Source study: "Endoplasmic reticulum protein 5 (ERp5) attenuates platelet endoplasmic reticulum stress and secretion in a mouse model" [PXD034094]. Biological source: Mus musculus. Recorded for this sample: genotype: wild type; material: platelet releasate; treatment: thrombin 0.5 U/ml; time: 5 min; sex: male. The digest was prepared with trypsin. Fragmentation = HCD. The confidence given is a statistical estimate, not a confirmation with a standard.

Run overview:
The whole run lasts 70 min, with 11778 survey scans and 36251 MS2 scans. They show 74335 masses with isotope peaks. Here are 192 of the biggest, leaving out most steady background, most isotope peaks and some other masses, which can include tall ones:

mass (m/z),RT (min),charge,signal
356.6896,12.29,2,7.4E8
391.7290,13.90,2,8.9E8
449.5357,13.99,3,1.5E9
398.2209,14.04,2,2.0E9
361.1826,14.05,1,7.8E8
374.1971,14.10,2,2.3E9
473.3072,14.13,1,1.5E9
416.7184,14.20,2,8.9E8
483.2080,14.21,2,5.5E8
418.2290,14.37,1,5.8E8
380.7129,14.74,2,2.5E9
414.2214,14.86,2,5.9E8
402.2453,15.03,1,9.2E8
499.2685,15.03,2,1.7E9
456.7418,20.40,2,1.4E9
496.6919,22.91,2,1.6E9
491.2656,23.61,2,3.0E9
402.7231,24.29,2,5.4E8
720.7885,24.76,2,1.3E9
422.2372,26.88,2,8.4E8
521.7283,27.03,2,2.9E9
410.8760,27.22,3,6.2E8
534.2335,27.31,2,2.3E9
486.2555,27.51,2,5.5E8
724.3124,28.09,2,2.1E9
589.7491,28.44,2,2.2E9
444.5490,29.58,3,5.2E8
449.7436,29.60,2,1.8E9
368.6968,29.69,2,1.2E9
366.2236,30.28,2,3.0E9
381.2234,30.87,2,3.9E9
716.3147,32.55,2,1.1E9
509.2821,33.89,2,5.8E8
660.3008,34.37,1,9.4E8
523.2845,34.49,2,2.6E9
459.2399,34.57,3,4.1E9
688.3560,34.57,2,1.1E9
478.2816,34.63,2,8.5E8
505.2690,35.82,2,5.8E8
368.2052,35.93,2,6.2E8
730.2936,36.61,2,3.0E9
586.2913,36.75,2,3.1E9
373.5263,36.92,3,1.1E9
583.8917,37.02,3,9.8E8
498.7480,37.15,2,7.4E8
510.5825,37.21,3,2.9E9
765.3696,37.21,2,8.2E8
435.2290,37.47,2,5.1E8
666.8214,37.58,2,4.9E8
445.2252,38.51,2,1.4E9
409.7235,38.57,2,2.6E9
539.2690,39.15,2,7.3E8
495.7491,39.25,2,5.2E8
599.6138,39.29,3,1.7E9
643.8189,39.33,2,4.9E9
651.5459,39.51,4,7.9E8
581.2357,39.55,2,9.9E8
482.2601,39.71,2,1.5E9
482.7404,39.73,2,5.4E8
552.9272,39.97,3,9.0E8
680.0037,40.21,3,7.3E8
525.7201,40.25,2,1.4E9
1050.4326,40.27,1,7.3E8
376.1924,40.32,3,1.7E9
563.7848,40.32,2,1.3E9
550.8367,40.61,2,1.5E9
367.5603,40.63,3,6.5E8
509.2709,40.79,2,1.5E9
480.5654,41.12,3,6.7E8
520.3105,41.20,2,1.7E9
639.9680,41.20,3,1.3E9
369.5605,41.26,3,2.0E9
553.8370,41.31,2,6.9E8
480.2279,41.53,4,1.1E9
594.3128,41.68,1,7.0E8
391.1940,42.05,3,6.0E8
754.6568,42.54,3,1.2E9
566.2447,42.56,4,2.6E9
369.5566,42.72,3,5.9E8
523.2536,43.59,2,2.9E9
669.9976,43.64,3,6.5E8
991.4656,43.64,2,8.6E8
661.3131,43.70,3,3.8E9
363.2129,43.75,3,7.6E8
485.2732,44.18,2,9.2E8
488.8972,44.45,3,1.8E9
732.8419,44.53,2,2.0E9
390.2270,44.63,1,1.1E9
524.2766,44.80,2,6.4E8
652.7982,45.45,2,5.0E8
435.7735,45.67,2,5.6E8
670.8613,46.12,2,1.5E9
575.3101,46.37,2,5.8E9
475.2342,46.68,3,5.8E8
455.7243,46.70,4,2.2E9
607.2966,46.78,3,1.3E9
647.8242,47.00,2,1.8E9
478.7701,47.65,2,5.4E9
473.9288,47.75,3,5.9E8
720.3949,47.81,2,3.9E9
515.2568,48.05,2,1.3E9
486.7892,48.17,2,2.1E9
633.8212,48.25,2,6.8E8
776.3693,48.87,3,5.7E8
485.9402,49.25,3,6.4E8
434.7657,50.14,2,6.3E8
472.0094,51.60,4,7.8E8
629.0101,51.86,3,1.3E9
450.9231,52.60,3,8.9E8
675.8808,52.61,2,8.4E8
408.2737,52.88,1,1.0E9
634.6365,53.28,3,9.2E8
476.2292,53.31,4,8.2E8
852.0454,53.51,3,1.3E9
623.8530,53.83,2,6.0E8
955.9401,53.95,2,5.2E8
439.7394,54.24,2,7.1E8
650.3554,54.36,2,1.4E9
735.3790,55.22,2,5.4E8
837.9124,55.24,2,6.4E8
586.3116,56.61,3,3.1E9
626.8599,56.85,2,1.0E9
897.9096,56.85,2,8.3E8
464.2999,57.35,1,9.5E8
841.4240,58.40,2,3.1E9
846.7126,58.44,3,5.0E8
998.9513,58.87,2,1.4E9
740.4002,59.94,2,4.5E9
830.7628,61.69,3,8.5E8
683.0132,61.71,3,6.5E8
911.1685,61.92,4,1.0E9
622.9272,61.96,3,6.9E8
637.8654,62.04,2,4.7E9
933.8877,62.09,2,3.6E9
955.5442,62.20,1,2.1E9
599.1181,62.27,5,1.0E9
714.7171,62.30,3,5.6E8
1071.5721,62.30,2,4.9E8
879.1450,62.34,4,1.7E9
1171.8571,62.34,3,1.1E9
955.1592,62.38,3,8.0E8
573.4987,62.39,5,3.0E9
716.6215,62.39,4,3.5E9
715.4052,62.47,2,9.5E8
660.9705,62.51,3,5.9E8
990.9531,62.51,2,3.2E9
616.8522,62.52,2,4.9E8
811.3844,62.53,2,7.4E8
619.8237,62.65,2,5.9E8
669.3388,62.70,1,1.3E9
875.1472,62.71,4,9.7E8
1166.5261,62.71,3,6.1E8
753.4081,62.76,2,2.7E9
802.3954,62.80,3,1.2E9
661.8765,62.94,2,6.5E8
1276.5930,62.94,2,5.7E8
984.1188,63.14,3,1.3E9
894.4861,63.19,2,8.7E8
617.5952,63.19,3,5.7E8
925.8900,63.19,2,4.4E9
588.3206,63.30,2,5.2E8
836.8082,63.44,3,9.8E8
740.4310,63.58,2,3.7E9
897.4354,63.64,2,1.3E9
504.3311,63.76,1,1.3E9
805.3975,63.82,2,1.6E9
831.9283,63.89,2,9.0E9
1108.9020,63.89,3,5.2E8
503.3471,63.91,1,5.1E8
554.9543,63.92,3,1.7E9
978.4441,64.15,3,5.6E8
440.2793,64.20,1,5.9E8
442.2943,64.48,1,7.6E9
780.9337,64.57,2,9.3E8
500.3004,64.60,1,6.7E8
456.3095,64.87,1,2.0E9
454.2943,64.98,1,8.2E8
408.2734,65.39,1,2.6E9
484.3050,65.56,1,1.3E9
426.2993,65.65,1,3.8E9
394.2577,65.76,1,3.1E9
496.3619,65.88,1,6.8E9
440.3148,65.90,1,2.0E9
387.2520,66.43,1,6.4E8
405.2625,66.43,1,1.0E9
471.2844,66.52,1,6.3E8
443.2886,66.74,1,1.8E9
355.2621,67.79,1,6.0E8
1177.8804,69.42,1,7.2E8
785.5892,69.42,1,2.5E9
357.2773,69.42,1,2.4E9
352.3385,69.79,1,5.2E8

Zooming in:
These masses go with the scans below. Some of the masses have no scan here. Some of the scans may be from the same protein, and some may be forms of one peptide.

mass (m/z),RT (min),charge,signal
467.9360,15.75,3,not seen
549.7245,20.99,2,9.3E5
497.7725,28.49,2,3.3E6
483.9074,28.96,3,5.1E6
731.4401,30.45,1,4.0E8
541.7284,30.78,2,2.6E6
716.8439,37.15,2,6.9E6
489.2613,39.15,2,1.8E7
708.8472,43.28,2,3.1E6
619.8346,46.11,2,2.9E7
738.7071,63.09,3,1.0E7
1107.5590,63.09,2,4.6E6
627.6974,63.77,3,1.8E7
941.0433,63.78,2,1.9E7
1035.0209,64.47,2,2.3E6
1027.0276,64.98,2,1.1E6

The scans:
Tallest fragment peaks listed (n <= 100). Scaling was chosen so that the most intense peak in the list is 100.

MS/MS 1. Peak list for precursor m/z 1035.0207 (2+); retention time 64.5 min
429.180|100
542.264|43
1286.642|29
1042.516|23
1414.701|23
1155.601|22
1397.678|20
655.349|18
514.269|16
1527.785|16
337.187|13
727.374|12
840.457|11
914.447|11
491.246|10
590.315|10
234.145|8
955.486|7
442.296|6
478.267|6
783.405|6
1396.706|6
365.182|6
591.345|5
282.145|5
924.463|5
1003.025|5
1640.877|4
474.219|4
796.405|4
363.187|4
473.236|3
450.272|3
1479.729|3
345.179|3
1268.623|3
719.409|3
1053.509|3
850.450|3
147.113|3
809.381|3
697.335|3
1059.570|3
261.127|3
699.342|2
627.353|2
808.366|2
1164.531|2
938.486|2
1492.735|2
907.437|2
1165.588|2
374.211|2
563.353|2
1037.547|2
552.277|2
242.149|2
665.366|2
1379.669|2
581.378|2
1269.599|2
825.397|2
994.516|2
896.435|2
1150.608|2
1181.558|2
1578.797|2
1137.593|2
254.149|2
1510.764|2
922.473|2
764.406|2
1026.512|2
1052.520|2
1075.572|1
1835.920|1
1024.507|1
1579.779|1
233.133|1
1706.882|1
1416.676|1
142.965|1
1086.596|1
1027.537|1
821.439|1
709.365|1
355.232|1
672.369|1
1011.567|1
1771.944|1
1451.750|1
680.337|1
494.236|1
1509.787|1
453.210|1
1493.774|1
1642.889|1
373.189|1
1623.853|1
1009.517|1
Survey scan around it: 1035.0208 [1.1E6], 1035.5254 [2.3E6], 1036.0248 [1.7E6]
Top hit: [-17.0265]-QGLM[+15.9949]LLQMLSDLHVQESK (prob. 0.99)
From: Multimerin-1 (Mmrn1, B2RPV6)
Peak annotations: {"147.113": "y1", "233.133": "LM[+15.9949]-CO internal", "234.145": "y2", "242.149": "LQ internal", "254.149": "a3", "261.127": "LM[+15.9949] internal", "282.145": "b3", "345.179": "y3-H2O", "355.232": "LLQ internal", "363.187": "y3", "365.182": "b4-CH4SO", "373.189": "LQM internal", "374.211": "LM[+15.9949]L internal", "429.180": "b4", "453.210": "SDLH internal", "473.236": "y4-H2O", "474.219": "y4-NH3", "478.267": "b5-CH4SO", "491.246": "y4", "494.236": "HVQE internal", "514.269": "a5", "542.264": "b5", "590.315": "y5", "627.353": "a6", "655.349": "b6", "699.342": "y12-NH3++", "709.365": "y6-H2O", "719.409": "b7-CH4SO", "727.374": "y6", "783.405": "b7", "840.457": "y7", "850.450": "b8-CH4SO", "896.435": "b8-H2O", "914.447": "b8", "955.486": "y8", "1003.025": "precursor-CH4SO++", "1009.517": "b9-H2O", "1024.507": "y9-H2O", "1026.512": "precursor-NH3++", "1027.537": "b9", "1042.516": "y9", "1137.593": "y10-H2O", "1155.601": "y10", "1165.588": "b11-CH4SO", "1268.623": "y11-H2O", "1286.642": "y11", "1397.678": "y12-NH3", "1414.701": "y12", "1479.729": "b13", "1509.787": "y13-H2O", "1510.764": "y13-NH3", "1527.785": "y13", "1578.797": "b14", "1623.853": "y14-NH3", "1640.877": "y14", "1835.920": "b16"}

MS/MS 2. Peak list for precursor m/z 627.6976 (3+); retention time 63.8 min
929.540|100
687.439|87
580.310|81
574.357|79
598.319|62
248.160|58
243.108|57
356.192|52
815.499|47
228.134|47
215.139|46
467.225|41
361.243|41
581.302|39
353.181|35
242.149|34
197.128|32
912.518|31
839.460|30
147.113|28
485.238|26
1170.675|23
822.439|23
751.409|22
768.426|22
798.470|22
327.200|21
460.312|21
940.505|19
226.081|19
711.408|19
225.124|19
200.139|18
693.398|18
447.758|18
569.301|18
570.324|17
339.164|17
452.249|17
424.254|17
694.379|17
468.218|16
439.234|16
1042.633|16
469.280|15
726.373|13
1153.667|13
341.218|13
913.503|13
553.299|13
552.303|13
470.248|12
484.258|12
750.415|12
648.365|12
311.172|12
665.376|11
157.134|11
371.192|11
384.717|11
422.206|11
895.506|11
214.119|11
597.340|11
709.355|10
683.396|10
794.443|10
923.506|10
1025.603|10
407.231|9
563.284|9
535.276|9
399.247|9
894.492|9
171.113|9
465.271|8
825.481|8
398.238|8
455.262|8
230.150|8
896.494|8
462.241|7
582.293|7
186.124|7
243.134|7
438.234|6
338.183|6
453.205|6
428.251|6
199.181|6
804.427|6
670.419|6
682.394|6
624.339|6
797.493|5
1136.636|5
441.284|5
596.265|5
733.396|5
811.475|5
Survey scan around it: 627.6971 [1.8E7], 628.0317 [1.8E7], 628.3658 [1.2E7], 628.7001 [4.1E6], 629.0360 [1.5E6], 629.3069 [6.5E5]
Top hit: ELQNLIGAINQLNVLTK (prob. 0.99)
From: Multimerin-1 (Mmrn1, B2RPV6)
Peak annotations: {"147.113": "y1", "171.113": "IG internal", "186.124": "NV-CO internal", "200.139": "NL-CO internal", "214.119": "NV internal", "215.139": "a2", "225.124": "b2-H2O", "228.134": "NL internal", "230.150": "y2-H2O", "242.149": "LQ internal", "243.108": "QN internal", "243.134": "b2", "248.160": "y2", "327.200": "LNV internal", "341.218": "NLI internal", "353.181": "b3-H2O", "356.192": "LQN internal", "361.243": "y3", "371.192": "b3", "398.238": "NLIG internal", "399.247": "y7-H2O++", "428.251": "NVLT internal", "455.262": "QLNV internal", "460.312": "y4", "465.271": "y8++", "467.225": "b4-H2O", "469.280": "LQNL internal", "485.238": "b4", "570.324": "a5", "574.357": "y5", "580.310": "b5-H2O", "598.319": "b5", "670.419": "y6-NH3", "687.439": "y6", "693.398": "b6-H2O", "694.379": "b6-NH3", "711.408": "b6", "750.415": "b7-H2O", "768.426": "b7", "797.493": "y7-H2O", "798.470": "y7-NH3", "811.475": "y15-NH3++", "815.499": "y7", "822.439": "b8-NH3", "839.460": "b8", "912.518": "y8-NH3", "929.540": "y8", "1025.603": "y9-NH3", "1042.633": "y9", "1153.667": "y11-NH3", "1170.675": "y11"}

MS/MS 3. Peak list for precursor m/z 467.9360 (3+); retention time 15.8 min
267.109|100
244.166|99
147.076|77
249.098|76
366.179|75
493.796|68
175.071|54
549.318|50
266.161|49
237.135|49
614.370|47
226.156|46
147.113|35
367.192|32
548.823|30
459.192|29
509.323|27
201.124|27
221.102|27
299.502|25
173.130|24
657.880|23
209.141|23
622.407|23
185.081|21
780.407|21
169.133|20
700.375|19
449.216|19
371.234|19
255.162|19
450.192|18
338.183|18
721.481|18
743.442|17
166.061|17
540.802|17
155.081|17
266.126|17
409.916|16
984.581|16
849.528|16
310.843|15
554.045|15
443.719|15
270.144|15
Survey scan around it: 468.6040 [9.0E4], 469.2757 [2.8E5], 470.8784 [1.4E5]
Top hit: SSLQHQVIHKPK (prob. 0.99)
From: Multimerin-1 (Mmrn1, B2RPV6)
Peak annotations: {"147.076": "a2", "147.113": "y1", "175.071": "b2", "226.156": "y2-H2O", "244.166": "y2", "255.162": "y4++", "270.144": "b3-H2O", "409.916": "y10+++", "493.796": "y8++", "509.323": "y4", "549.318": "y9-NH3++", "614.370": "y10++", "622.407": "y5", "657.880": "y11++", "721.481": "y6", "780.407": "b7", "849.528": "y7"}

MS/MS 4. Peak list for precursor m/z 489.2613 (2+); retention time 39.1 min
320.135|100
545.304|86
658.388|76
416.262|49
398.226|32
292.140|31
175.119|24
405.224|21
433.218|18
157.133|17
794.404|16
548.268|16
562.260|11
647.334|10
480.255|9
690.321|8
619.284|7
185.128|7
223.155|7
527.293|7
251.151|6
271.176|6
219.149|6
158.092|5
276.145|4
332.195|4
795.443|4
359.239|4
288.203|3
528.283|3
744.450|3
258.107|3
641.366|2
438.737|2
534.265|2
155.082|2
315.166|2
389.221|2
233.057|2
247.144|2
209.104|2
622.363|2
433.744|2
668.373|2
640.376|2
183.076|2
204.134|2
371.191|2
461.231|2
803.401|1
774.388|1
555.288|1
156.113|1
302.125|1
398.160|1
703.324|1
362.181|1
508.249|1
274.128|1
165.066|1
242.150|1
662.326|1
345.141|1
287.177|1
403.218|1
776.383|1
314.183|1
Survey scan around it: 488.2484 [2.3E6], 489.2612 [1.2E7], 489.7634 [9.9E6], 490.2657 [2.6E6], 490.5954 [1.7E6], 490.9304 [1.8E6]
Top hit: [-17.0265]-QAHLEGALR (prob. 0.99)
From: Multimerin-1 (Mmrn1, B2RPV6)
Peak annotations: {"155.082": "a2", "158.092": "y1-NH3", "165.066": "b2-H2O", "175.119": "y1", "183.076": "b2", "209.104": "AH internal", "223.155": "HL-CO internal", "242.150": "GAL internal", "251.151": "HL internal", "258.107": "EGA internal", "271.176": "y2-NH3", "288.203": "y2", "292.140": "a3", "302.125": "b3-H2O", "320.135": "b3", "359.239": "y3", "371.191": "LEGA internal", "389.221": "y7-H2O++", "398.226": "y7++", "405.224": "a4", "416.262": "y4", "433.218": "b4", "433.744": "y8++", "480.255": "precursor-H2O++", "527.293": "y5-H2O", "534.265": "a5", "545.304": "y5", "562.260": "b5", "619.284": "b6", "640.376": "y6-H2O", "641.366": "y6-NH3", "658.388": "y6", "662.326": "a7", "690.321": "b7", "795.443": "y7", "803.401": "b8"}
Another precursor seems to contribute: ALFVSEQGK, 2+, precursor 489.77. Ions: b2 185.128, y2 204.134, b3 332.195, y5 548.268, b6 647.334, y7 794.404

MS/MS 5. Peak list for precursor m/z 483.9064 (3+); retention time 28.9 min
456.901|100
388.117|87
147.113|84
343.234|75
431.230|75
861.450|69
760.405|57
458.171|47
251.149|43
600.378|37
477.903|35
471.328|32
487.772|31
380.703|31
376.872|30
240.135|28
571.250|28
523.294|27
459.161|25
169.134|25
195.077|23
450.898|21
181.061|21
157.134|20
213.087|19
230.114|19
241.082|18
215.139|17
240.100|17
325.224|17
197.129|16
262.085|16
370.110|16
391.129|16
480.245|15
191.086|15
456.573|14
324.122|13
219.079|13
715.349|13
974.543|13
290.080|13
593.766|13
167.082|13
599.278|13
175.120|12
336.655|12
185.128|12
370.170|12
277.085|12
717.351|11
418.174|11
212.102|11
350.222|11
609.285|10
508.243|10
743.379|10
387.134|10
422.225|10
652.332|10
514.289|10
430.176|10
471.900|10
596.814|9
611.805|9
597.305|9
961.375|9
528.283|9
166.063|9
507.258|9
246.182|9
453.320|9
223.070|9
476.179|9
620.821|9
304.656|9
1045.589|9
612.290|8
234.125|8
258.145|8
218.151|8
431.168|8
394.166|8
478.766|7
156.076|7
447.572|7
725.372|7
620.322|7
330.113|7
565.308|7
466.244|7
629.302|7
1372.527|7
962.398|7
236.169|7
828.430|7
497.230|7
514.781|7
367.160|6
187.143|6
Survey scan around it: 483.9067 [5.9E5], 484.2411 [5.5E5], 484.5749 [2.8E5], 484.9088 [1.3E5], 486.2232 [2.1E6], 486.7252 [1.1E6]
Top hit: QEM[+15.9949]ALTC[+57.0215]EKPVK (prob. 0.99)
From: Multimerin-1 (Mmrn1, B2RPV6)
Peak annotations: {"147.113": "y1", "157.134": "AL-CO internal", "169.134": "PV-CO internal", "185.128": "AL internal", "187.143": "LT-CO internal", "191.086": "M[+15.9949]A-CO internal", "197.129": "PV internal", "215.139": "LT internal", "219.079": "M[+15.9949]A internal", "230.114": "a2", "236.169": "y4++", "240.100": "b2-H2O", "240.135": "EK-H2O internal", "241.082": "b2-NH3", "246.182": "y2", "258.145": "EK internal", "262.085": "TC[+57.0215] internal", "277.085": "EM[+15.9949] internal", "290.080": "C[+57.0215]E internal", "325.224": "y3-H2O", "343.234": "y3", "380.703": "y6++", "387.134": "b3-H2O", "388.117": "b3-NH3", "391.129": "TC[+57.0215]E internal", "418.174": "C[+57.0215]EK internal", "422.225": "y7-H2O++", "431.230": "y7++", "453.320": "y4-H2O", "458.171": "b4-H2O", "459.161": "b4-NH3", "471.328": "y4", "476.179": "b4", "477.903": "precursor-H2O+++", "478.766": "y8-H2O++", "487.772": "y8++", "514.289": "y9-H2O++", "514.781": "y9-NH3++", "523.294": "y9++", "571.250": "b5-H2O", "593.766": "b10-H2O++", "596.814": "y10++", "600.378": "y5", "652.332": "y11-H2O++", "743.379": "y6-NH3", "760.405": "y6", "861.450": "y7", "961.375": "b8-H2O", "974.543": "y8", "1045.589": "y9"}

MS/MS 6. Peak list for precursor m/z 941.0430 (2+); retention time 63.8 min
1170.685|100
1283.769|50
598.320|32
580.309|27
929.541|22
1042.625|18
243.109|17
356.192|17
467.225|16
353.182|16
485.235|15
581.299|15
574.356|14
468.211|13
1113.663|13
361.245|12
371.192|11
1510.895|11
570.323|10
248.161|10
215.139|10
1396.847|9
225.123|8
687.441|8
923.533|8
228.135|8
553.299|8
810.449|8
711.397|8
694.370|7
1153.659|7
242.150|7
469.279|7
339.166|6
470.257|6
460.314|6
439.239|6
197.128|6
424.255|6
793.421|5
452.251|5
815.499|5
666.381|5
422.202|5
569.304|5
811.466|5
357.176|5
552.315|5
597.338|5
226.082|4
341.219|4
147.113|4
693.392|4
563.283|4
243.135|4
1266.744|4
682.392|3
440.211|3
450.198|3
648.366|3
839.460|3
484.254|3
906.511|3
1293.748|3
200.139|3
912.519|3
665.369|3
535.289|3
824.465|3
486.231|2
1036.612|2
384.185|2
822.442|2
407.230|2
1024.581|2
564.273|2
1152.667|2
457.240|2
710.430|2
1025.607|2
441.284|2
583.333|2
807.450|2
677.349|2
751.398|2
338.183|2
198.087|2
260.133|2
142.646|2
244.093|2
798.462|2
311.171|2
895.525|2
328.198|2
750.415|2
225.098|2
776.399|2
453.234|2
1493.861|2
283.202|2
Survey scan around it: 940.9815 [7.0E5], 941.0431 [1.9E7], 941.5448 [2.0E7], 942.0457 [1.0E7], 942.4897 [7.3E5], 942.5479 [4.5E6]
The same neutral mass as scan 2, in a different charge state and at about the same time. Shared peaks include scan 2's y3, y4, y5, y6, y7, y8, y9 and y11.
Top hit: ELQNLIGAINQLNVLTK (prob. 0.99)
From: Multimerin-1 (Mmrn1, B2RPV6)
Peak annotations: {"147.113": "y1", "200.139": "NL-CO internal", "215.139": "a2", "225.123": "b2-H2O", "228.135": "NL internal", "242.150": "LQ internal", "243.109": "QN internal", "243.135": "b2", "248.161": "y2", "341.219": "NLI internal", "353.182": "b3-H2O", "356.192": "LQN internal", "361.245": "y3", "371.192": "b3", "457.240": "a4", "460.314": "y4", "467.225": "b4-H2O", "468.211": "b4-NH3", "469.279": "LQNL internal", "485.235": "b4", "570.323": "a5", "574.356": "y5", "580.309": "b5-H2O", "581.299": "b5-NH3", "598.320": "b5", "687.441": "y6", "693.392": "b6-H2O", "694.370": "b6-NH3", "711.397": "b6", "750.415": "b7-H2O", "751.398": "b7-NH3", "811.466": "y15-NH3++", "815.499": "y7", "822.442": "b8-NH3", "839.460": "b8", "912.519": "y8-NH3", "929.541": "y8", "1025.607": "y9-NH3", "1042.625": "y9", "1113.663": "y10", "1152.667": "y11-H2O", "1153.659": "y11-NH3", "1170.685": "y11", "1266.744": "y12-NH3", "1283.769": "y12", "1396.847": "y13", "1493.861": "y14-NH3", "1510.895": "y14"}

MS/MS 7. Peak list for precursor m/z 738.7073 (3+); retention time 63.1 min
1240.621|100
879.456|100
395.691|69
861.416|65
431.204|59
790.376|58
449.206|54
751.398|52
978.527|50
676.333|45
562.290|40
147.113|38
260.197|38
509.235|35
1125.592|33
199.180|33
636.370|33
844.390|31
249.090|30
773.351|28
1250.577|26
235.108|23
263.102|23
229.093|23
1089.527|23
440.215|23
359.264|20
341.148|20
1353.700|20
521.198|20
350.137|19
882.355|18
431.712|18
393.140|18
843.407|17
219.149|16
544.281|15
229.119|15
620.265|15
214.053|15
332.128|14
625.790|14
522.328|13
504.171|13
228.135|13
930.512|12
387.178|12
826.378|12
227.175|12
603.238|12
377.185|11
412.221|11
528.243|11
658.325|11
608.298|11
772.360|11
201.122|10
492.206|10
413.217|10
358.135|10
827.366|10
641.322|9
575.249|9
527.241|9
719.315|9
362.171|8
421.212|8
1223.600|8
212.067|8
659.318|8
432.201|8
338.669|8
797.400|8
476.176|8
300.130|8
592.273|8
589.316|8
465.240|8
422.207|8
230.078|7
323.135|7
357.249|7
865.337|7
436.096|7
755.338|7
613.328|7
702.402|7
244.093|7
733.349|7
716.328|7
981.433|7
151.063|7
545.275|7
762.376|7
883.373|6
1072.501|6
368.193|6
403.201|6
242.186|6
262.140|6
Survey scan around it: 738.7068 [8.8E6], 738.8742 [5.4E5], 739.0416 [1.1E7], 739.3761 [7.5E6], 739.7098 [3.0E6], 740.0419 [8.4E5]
Top hit: TM[+15.9949]TVINNAIDFVQDNYVLK (prob. 0.99)
From: Multimerin-1 (Mmrn1, B2RPV6)
Peak annotations: {"147.113": "y1", "201.122": "TV internal", "228.135": "IN internal", "229.093": "NN internal", "229.119": "ID internal", "230.078": "DN internal", "235.108": "DF-CO internal", "242.186": "y2-H2O", "244.093": "QD internal", "249.090": "b2", "260.197": "y2", "263.102": "DF internal", "300.130": "NNA internal", "332.128": "b3-H2O", "350.137": "b3", "358.135": "QDN internal", "359.264": "y3", "362.171": "DFV internal", "377.185": "NYV internal", "393.140": "DNY internal", "413.217": "INNA internal", "421.212": "a4", "449.206": "b4", "492.206": "DNYV internal", "521.198": "QDNY internal", "522.328": "y4", "544.281": "b5-H2O", "562.290": "b5", "636.370": "y5", "658.325": "b6-H2O", "676.333": "b6", "751.398": "y6", "762.376": "a7", "772.360": "b7-H2O", "773.351": "b7-NH3", "790.376": "b7", "843.407": "b8-H2O", "844.390": "b8-NH3", "861.416": "b8", "879.456": "y7", "978.527": "y8", "1072.501": "b10-NH3", "1089.527": "b10", "1125.592": "y9", "1223.600": "y10-NH3", "1240.621": "y10", "1353.700": "y11"}

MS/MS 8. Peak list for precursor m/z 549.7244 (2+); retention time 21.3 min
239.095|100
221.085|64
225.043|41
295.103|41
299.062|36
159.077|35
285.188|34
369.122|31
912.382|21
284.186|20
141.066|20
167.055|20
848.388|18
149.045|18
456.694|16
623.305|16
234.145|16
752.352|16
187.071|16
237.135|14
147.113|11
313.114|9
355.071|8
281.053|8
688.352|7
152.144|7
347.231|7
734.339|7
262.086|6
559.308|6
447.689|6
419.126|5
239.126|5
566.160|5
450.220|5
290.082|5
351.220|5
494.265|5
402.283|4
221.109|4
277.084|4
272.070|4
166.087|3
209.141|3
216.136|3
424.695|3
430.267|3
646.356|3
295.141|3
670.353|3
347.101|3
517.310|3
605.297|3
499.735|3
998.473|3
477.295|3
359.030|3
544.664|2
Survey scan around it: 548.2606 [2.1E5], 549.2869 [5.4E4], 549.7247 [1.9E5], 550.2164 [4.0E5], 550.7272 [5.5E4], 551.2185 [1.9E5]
Top hit: GEC[+57.0215]EEM[+15.9949]LSK (prob. 0.99)
From: Multimerin-1 (Mmrn1, B2RPV6)
Peak annotations: {"147.113": "y1", "159.077": "a2", "187.071": "b2", "216.136": "y2-H2O", "234.145": "y2", "239.126": "y4-NH3++", "347.101": "b3", "347.231": "y3", "419.126": "EC[+57.0215]E internal", "424.695": "y7-CH4SO++", "430.267": "y4-CH4SO", "447.689": "y7-H2O++", "456.694": "y7++", "494.265": "y4", "559.308": "y5-CH4SO", "566.160": "C[+57.0215]EEM[+15.9949] internal", "605.297": "y5-H2O", "623.305": "y5", "688.352": "y6-CH4SO", "734.339": "y6-H2O", "752.352": "y6", "848.388": "y7-CH4SO", "912.382": "y7"}

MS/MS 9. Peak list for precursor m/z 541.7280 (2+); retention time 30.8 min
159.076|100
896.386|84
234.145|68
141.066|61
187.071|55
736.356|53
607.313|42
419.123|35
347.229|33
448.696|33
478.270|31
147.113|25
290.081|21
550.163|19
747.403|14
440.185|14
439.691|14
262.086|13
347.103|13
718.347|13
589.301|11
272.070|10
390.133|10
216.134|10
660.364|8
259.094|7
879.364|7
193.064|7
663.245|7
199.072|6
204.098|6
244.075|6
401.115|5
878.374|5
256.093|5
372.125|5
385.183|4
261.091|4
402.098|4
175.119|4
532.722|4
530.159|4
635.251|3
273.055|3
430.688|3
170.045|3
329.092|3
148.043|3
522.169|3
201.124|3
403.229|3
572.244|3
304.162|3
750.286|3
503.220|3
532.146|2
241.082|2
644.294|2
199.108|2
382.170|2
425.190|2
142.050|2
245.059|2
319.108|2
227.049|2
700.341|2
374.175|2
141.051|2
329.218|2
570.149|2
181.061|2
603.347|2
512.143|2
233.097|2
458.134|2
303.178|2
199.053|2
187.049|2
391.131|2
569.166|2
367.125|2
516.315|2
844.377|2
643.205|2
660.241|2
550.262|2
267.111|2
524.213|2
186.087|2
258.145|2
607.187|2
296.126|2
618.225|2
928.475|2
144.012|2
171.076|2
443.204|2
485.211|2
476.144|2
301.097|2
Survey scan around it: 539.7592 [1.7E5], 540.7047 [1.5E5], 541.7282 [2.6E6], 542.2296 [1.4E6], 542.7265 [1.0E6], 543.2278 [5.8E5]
Against scan 8, this peptide measures about 15.99 Da lighter. Recurring here: that scan's b2, b3, y1, y2 and y3. Moved by the same mass, divided by the ion's charge: scan 8's y4 to 478.270, y5 to 607.313, y6 to 736.356, y7 to 896.386, y7++ to 448.696.
Top hit: GEC[+57.0215]EEMLSK (prob. 0.99)
From: Multimerin-1 (Mmrn1, B2RPV6)
Peak annotations: {"147.113": "y1", "159.076": "a2", "187.071": "b2", "201.124": "LS internal", "216.134": "y2-H2O", "233.097": "EM-CO internal", "234.145": "y2", "241.082": "EE-H2O internal", "259.094": "EE internal", "261.091": "EM internal", "262.086": "EC[+57.0215]-CO internal", "272.070": "EC[+57.0215]-H2O internal", "290.081": "EC[+57.0215] internal", "304.162": "y5++", "319.108": "a3", "329.092": "b3-H2O", "329.218": "y3-H2O", "347.103": "b3", "347.229": "y3", "372.125": "EEM-H2O internal", "374.175": "EML internal", "390.133": "EEM internal", "401.115": "EC[+57.0215]E-H2O internal", "419.123": "EC[+57.0215]E internal", "439.691": "y7-H2O++", "440.185": "y7-NH3++", "448.696": "y7++", "458.134": "b4-H2O", "476.144": "b4", "478.270": "y4", "503.220": "EEML internal", "532.722": "precursor-H2O++", "550.163": "C[+57.0215]EEM internal", "589.301": "y5-H2O", "607.313": "y5", "718.347": "y6-H2O", "736.356": "y6", "878.374": "y7-H2O", "879.364": "y7-NH3", "896.386": "y7"}

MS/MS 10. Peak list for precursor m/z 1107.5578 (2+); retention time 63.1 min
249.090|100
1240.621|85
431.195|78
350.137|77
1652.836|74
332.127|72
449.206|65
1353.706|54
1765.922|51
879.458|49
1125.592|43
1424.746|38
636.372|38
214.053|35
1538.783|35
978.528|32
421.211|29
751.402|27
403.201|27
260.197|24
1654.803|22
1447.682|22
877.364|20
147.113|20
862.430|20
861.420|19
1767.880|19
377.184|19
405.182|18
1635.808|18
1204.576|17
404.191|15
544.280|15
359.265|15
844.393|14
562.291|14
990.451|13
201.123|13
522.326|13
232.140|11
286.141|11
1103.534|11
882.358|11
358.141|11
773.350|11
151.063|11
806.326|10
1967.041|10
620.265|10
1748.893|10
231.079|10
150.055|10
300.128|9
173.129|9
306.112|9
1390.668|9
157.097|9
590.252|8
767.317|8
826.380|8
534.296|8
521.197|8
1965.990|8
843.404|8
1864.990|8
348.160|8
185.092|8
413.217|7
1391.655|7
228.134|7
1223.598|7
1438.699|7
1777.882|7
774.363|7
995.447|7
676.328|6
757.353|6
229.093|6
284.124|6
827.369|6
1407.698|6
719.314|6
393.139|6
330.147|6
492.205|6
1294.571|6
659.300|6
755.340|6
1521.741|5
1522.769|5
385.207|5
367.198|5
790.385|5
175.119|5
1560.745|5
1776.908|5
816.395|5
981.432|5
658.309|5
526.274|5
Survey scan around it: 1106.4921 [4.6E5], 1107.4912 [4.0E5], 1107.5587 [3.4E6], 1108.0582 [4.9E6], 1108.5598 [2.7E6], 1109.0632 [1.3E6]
The same neutral mass as scan 7, in a different charge state and at about the same time. Recurring here: that scan's y4, y5, y6, y7, y8, y9, y10 and y11.
Top hit: TM[+15.9949]TVINNAIDFVQDNYVLK (prob. 0.99)
From: Multimerin-1 (Mmrn1, B2RPV6)
Peak annotations: {"147.113": "y1", "173.129": "TV-CO internal", "185.092": "b2-CH4SO", "201.123": "TV internal", "228.134": "IN internal", "229.093": "NN internal", "231.079": "b2-H2O", "249.090": "b2", "260.197": "y2", "286.141": "b3-CH4SO", "300.128": "NNA internal", "330.147": "M[+15.9949]TV-H2O internal", "332.127": "b3-H2O", "348.160": "M[+15.9949]TV internal", "350.137": "b3", "359.265": "y3", "377.184": "NYV internal", "385.207": "b4-CH4SO", "393.139": "DNY internal", "413.217": "INNA internal", "421.211": "a4", "431.195": "b4-H2O", "449.206": "b4", "492.205": "DNYV internal", "521.197": "QDNY internal", "522.326": "y4", "534.296": "a5", "544.280": "b5-H2O", "562.291": "b5", "636.372": "y5", "659.300": "b6-NH3", "676.328": "b6", "751.402": "y6", "773.350": "b7-NH3", "790.385": "b7", "843.404": "b8-H2O", "844.393": "b8-NH3", "861.420": "b8", "862.430": "y7-NH3", "879.458": "y7", "978.528": "y8", "1125.592": "y9", "1223.598": "y10-NH3", "1240.621": "y10", "1353.706": "y11", "1424.746": "y12", "1521.741": "y13-NH3", "1538.783": "y13", "1560.745": "b14-H2O", "1635.808": "y14-NH3", "1652.836": "y14", "1748.893": "y15-NH3", "1765.922": "y15", "1864.990": "y16"}

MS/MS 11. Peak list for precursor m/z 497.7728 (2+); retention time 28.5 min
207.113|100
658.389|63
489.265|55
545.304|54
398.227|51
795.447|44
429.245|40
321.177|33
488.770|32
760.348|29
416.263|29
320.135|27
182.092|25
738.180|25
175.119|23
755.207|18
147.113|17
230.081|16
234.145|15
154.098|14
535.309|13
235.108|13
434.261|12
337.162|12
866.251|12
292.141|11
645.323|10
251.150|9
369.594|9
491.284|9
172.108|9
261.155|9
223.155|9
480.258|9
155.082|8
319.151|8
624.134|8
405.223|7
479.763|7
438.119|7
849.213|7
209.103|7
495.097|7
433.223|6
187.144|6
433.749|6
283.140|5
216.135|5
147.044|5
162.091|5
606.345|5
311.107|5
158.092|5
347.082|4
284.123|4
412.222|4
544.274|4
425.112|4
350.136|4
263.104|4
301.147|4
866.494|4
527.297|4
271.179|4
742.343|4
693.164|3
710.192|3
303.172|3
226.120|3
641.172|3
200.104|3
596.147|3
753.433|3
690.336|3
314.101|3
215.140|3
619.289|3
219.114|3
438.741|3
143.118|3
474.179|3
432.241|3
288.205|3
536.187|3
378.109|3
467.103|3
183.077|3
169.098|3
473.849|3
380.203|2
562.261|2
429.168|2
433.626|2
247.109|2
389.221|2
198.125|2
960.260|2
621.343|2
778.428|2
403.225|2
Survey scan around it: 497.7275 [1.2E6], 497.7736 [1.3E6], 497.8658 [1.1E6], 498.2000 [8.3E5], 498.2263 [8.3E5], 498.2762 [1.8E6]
Compared with scan 4, the neutral mass is about 17.02 Da heavier. The peaks in common include that scan's y1, y2, y4, y5, y6, y7, y7++ and y8++. Moved by the same mass: that scan's b2 to 200.104, b3 to 337.162.
Top hit: QAHLEGALR (prob. 0.99)
From: Multimerin-1 (Mmrn1, B2RPV6)
Peak annotations: {"158.092": "y1-NH3", "172.108": "a2", "175.119": "y1", "182.092": "b2-H2O", "183.077": "b2-NH3", "200.104": "b2", "209.103": "AH internal", "223.155": "HL-CO internal", "251.150": "HL internal", "271.179": "y2-NH3", "288.205": "y2", "319.151": "b3-H2O", "320.135": "b3-NH3", "337.162": "b3", "389.221": "y7-H2O++", "398.227": "y7++", "416.263": "y4", "432.241": "b4-H2O", "433.223": "b4-NH3", "433.749": "y8++", "488.770": "precursor-H2O++", "489.265": "precursor-NH3++", "527.297": "y5-H2O", "545.304": "y5", "562.261": "b5-NH3", "619.289": "b6-NH3", "658.389": "y6", "778.428": "y7-NH3", "795.447": "y7", "866.494": "y8"}

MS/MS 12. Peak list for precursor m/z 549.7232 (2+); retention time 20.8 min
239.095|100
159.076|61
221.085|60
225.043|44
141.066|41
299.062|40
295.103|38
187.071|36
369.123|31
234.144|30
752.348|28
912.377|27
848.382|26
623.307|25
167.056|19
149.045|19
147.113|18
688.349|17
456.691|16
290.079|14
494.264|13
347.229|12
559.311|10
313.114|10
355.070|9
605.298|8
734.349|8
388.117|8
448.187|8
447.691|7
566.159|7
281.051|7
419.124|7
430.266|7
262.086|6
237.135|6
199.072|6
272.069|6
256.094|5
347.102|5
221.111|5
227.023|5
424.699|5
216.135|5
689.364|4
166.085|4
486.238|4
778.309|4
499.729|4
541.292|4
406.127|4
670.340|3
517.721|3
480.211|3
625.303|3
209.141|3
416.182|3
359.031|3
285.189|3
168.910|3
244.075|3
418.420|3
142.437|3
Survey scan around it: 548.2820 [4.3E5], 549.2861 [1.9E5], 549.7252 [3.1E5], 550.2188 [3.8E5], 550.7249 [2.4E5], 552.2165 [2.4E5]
The same precursor as scan 8 and at about the same time. The peaks in common include scan 8's y1, y2, y3, y4, y5, y6, y7 and y7++.
Top hit: GEC[+57.0215]EEM[+15.9949]LSK (prob. 0.99)
From: Multimerin-1 (Mmrn1, B2RPV6)
Peak annotations: {"147.113": "y1", "159.076": "a2", "187.071": "b2", "216.135": "y2-H2O", "234.144": "y2", "347.102": "b3", "347.229": "y3", "388.117": "EEM[+15.9949]-H2O internal", "406.127": "EEM[+15.9949] internal", "419.124": "EC[+57.0215]E internal", "430.266": "y4-CH4SO", "447.691": "y7-H2O++", "456.691": "y7++", "494.264": "y4", "559.311": "y5-CH4SO", "566.159": "C[+57.0215]EEM[+15.9949] internal", "605.298": "y5-H2O", "623.307": "y5", "688.349": "y6-CH4SO", "752.348": "y6", "848.382": "y7-CH4SO", "912.377": "y7"}

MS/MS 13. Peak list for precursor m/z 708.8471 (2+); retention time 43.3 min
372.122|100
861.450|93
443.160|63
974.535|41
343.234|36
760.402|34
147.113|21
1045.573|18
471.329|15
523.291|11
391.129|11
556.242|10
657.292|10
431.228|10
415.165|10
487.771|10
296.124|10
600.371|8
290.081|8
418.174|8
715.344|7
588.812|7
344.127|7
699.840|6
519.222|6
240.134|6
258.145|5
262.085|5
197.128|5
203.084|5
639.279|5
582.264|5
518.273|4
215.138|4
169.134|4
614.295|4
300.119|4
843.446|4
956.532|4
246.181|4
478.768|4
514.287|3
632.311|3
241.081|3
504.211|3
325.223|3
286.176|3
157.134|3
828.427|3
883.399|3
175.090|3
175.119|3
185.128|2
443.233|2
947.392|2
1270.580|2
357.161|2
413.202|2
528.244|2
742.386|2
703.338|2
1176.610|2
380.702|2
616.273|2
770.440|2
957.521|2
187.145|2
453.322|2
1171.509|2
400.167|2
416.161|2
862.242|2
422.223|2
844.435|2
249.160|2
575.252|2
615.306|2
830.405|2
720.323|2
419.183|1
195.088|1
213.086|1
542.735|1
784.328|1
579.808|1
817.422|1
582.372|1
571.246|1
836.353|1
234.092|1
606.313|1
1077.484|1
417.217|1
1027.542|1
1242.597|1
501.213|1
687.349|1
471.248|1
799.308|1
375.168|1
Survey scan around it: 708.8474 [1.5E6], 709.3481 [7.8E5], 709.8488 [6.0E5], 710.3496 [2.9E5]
Relative to scan 5, this peptide measures about 33.02 Da lighter. Recurring here: that scan's y6, y6++, y7, y7++, y8, y8++, y9 and y9++. Moved by the same mass: scan 5's b4 to 443.160.
Top hit: [-17.0265]-QEMALTC[+57.0215]EKPVK (prob. 0.99)
From: Multimerin-1 (Mmrn1, B2RPV6)
Peak annotations: {"147.113": "y1", "157.134": "AL-CO internal", "169.134": "PV-CO internal", "175.090": "MA-CO internal", "185.128": "AL internal", "187.145": "LT-CO internal", "197.128": "PV internal", "203.084": "MA internal", "213.086": "a2", "215.138": "LT internal", "234.092": "TC[+57.0215]-CO internal", "240.134": "EK-H2O internal", "241.081": "b2", "246.181": "y2", "258.145": "EK internal", "262.085": "TC[+57.0215] internal", "286.176": "ALT internal", "290.081": "C[+57.0215]E internal", "325.223": "y3-H2O", "343.234": "y3", "344.127": "a3", "357.161": "LTC[+57.0215]-H2O internal", "372.122": "b3", "375.168": "LTC[+57.0215] internal", "380.702": "y6++", "391.129": "TC[+57.0215]E internal", "400.167": "C[+57.0215]EK-H2O internal", "415.165": "a4", "417.217": "MALT internal", "418.174": "C[+57.0215]EK internal", "422.223": "y7-H2O++", "431.228": "y7++", "443.160": "b4", "453.322": "y4-H2O", "471.329": "y4", "478.768": "y8-H2O++", "487.771": "y8++", "504.211": "LTC[+57.0215]E internal", "514.287": "y9-H2O++", "519.222": "TC[+57.0215]EK internal", "523.291": "y9++", "528.244": "a5", "556.242": "b5", "579.808": "y10-H2O++", "588.812": "y10++", "600.371": "y5", "639.279": "b6-H2O", "657.292": "b6", "699.840": "precursor-H2O++", "742.386": "y6-H2O", "760.402": "y6", "799.308": "b7-H2O", "843.446": "y7-H2O", "861.450": "y7", "956.532": "y8-H2O", "974.535": "y8", "1045.573": "y9", "1171.509": "b10", "1176.610": "y10", "1270.580": "b11"}

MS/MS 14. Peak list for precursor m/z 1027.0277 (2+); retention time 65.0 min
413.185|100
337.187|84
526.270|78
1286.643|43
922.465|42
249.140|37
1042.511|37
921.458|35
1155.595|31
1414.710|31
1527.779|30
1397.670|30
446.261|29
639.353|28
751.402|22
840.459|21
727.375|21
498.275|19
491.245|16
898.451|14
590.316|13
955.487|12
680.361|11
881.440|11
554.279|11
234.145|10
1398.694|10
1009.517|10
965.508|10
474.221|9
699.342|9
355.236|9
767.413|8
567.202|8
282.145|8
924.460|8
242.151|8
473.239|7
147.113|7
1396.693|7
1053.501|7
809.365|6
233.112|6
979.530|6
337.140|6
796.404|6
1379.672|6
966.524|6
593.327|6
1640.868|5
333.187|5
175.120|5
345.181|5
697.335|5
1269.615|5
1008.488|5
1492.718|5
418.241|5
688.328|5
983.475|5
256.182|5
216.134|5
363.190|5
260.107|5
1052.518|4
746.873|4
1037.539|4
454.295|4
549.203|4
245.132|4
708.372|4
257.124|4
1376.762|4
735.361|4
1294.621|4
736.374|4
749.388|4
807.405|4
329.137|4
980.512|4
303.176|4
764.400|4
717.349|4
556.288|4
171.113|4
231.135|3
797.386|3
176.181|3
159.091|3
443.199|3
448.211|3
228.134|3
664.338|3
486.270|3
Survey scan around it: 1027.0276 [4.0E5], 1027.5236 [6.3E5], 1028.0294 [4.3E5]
Relative to scan 1, this peptide measures about 15.99 Da lighter. Shared peaks include scan 1's y7, y8, y9, y10, y11, y12, y13 and y14. Shifted by that mass: that scan's b4 to 413.185, b5 to 526.270, b6 to 639.353, b7 to 767.413, b8 to 898.451.
Top hit: [-17.0265]-QGLMLLQMLSDLHVQESK (prob. 0.99)
From: Multimerin-1 (Mmrn1, B2RPV6)
Peak annotations: {"147.113": "y1", "171.113": "GL internal", "216.134": "y2-H2O", "228.134": "VQ internal", "234.145": "y2", "242.151": "LQ internal", "245.132": "LM internal", "260.107": "QM internal", "282.145": "b3", "345.181": "y3-H2O", "355.236": "LLQ internal", "363.190": "y3", "413.185": "b4", "473.239": "y4-H2O", "474.221": "y4-NH3", "491.245": "y4", "498.275": "a5", "526.270": "b5", "590.316": "y5", "639.353": "b6", "699.342": "y12-NH3++", "727.375": "y6", "764.400": "y13++", "767.413": "b7", "840.459": "y7", "881.440": "b8-NH3", "898.451": "b8", "955.487": "y8", "1042.511": "y9", "1155.595": "y10", "1269.615": "y11-NH3", "1286.643": "y11", "1396.693": "y12-H2O", "1397.670": "y12-NH3", "1414.710": "y12", "1527.779": "y13", "1640.868": "y14"}

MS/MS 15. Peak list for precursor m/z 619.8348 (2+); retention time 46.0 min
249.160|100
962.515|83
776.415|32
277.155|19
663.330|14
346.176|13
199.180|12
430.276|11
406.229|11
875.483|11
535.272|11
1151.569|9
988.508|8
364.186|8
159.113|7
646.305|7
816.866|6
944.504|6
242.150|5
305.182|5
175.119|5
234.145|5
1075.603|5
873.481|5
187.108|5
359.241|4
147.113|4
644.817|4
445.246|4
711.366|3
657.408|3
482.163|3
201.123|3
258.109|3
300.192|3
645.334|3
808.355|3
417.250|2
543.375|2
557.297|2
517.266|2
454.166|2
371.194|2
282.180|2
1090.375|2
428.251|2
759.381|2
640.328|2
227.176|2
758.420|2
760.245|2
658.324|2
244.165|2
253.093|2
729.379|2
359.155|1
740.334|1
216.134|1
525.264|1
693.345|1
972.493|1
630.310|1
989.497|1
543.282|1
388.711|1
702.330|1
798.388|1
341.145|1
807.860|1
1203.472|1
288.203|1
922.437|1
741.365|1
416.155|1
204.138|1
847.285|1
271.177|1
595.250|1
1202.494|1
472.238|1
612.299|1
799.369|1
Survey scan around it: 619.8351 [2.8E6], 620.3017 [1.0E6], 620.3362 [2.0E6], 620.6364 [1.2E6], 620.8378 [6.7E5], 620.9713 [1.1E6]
Top hit: YISVLQETASK (prob. 0.99)
From: Multimerin-1 (Mmrn1, B2RPV6)
Peak annotations: {"147.113": "y1", "159.113": "SV-CO internal", "187.108": "SV internal", "201.123": "IS internal", "216.134": "y2-H2O", "234.145": "y2", "242.150": "LQ internal", "249.160": "a2", "258.109": "QE internal", "277.155": "b2", "282.180": "ISV-H2O internal", "300.192": "ISV internal", "305.182": "y3", "341.145": "QET-H2O internal", "346.176": "b3-H2O", "359.155": "QET internal", "364.186": "b3", "371.194": "LQE internal", "388.711": "y7++", "406.229": "y4", "428.251": "SVLQ internal", "445.246": "b4-H2O", "472.238": "LQET internal", "517.266": "y5-H2O", "535.272": "y5", "646.305": "y6-NH3", "663.330": "y6", "759.381": "y7-NH3", "776.415": "y7", "875.483": "y8", "944.504": "y9-H2O", "962.515": "y9", "988.508": "b9-NH3", "1075.603": "y10"}
Another precursor seems to contribute: LIDNDHYDSENIAAIR, 3+, precursor 620.30. Ions: y1 175.119, b2 227.176, y2 288.203, y3 359.241, y4 430.276, y6 657.408, y8 873.481, y10 1151.569, b10 1202.494

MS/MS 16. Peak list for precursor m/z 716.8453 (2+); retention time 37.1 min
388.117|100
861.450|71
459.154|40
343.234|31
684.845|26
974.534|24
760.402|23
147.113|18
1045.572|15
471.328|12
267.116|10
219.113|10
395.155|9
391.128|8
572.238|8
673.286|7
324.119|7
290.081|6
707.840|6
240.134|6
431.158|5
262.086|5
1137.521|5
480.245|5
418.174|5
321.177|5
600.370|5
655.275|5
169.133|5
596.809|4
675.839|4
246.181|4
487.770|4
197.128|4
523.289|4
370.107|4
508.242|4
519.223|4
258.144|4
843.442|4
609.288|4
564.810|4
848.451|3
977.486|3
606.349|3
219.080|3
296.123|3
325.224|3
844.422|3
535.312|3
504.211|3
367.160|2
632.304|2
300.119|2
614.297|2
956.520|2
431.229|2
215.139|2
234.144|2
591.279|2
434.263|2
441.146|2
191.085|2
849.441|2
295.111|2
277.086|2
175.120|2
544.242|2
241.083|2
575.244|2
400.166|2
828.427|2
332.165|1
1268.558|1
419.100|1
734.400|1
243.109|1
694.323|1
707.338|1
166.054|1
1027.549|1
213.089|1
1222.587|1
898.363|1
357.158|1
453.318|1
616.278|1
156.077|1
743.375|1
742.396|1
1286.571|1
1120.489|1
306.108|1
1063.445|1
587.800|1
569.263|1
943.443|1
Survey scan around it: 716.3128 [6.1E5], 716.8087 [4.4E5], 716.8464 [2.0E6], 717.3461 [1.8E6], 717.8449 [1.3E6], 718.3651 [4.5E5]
Compared with scan 13, the neutral mass is about 16.00 Da heavier. Shared peaks include scan 13's y5, y6, y7, y7++, y8, y8++, y9 and y9++. Shifted by that mass: scan 13's b3 to 388.117, b4 to 459.154, b5 to 572.238, b6 to 673.286, b11 to 1286.571.
Top hit: [-17.0265]-QEM[+15.9949]ALTC[+57.0215]EKPVK (prob. 0.99)
From: Multimerin-1 (Mmrn1, B2RPV6)
Peak annotations: {"147.113": "y1", "169.133": "PV-CO internal", "191.085": "M[+15.9949]A-CO internal", "197.128": "PV internal", "213.089": "a2", "215.139": "LT internal", "219.080": "M[+15.9949]A internal", "240.134": "EK-H2O internal", "241.083": "b2", "246.181": "y2", "258.144": "EK internal", "262.086": "TC[+57.0215] internal", "277.086": "EM[+15.9949] internal", "290.081": "C[+57.0215]E internal", "324.119": "b3-CH4SO", "325.224": "y3-H2O", "332.165": "M[+15.9949]AL internal", "343.234": "y3", "370.107": "b3-H2O", "388.117": "b3", "391.128": "TC[+57.0215]E internal", "395.155": "b4-CH4SO", "400.166": "C[+57.0215]EK-H2O internal", "418.174": "C[+57.0215]EK internal", "431.158": "a4", "431.229": "y7++", "441.146": "b4-H2O", "453.318": "y4-H2O", "459.154": "b4", "471.328": "y4", "487.770": "y8++", "504.211": "LTC[+57.0215]E internal", "508.242": "b5-CH4SO", "519.223": "TC[+57.0215]EK internal", "523.289": "y9++", "544.242": "a5", "564.810": "y10-CH4SO++", "572.238": "b5", "587.800": "y10-H2O++", "596.809": "y10++", "600.370": "y5", "609.288": "b6-CH4SO", "655.275": "b6-H2O", "673.286": "b6", "684.845": "precursor-CH4SO++", "707.840": "precursor-H2O++", "742.396": "y6-H2O", "743.375": "y6-NH3", "760.402": "y6", "843.442": "y7-H2O", "844.422": "y7-NH3", "861.450": "y7", "898.363": "b8-CH4SO", "956.520": "y8-H2O", "974.534": "y8", "1045.572": "y9", "1268.558": "b11-H2O", "1286.571": "b11"}
Another precursor seems to contribute: YMC[+57.0215]ENQATISSK, 2+, precursor 716.31. Ions: y2 234.144, b2 295.111, y3 321.177, y4 434.263, y5 535.312, y6 606.349, y7 734.400, y8 848.451, y9 977.486, y10 1137.521

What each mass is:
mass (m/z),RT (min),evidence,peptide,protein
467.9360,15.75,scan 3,SSLQHQVIHKPK,Mmrn1
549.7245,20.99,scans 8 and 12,GEC[+57.0215]EEM[+15.9949]LSK,Mmrn1
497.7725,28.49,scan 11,QAHLEGALR,Mmrn1
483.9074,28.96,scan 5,QEM[+15.9949]ALTC[+57.0215]EKPVK,Mmrn1
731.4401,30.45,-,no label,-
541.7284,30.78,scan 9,GEC[+57.0215]EEMLSK,Mmrn1
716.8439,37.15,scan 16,[-17.0265]-QEM[+15.9949]ALTC[+57.0215]EKPVK,Mmrn1
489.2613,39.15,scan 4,[-17.0265]-QAHLEGALR,Mmrn1
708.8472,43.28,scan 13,[-17.0265]-QEMALTC[+57.0215]EKPVK,Mmrn1
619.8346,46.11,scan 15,YISVLQETASK,Mmrn1
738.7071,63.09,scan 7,TM[+15.9949]TVINNAIDFVQDNYVLK,Mmrn1
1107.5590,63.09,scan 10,TM[+15.9949]TVINNAIDFVQDNYVLK,Mmrn1
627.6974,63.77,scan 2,ELQNLIGAINQLNVLTK,Mmrn1
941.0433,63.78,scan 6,ELQNLIGAINQLNVLTK,Mmrn1
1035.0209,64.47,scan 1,[-17.0265]-QGLM[+15.9949]LLQMLSDLHVQESK,Mmrn1
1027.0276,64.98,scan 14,[-17.0265]-QGLMLLQMLSDLHVQESK,Mmrn1

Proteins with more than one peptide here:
- Scans 1, 2, 3, 4, 5, 6, 7, 8, 9, 10, 11, 12, 13, 14, 15 and 16: 8 peptides of Multimerin-1 (Mmrn1, B2RPV6). These scans cover residues 452-463, 469-477, 529-557, 574-582, 641-652, 660-676 and 714-732 of its 1210 residues.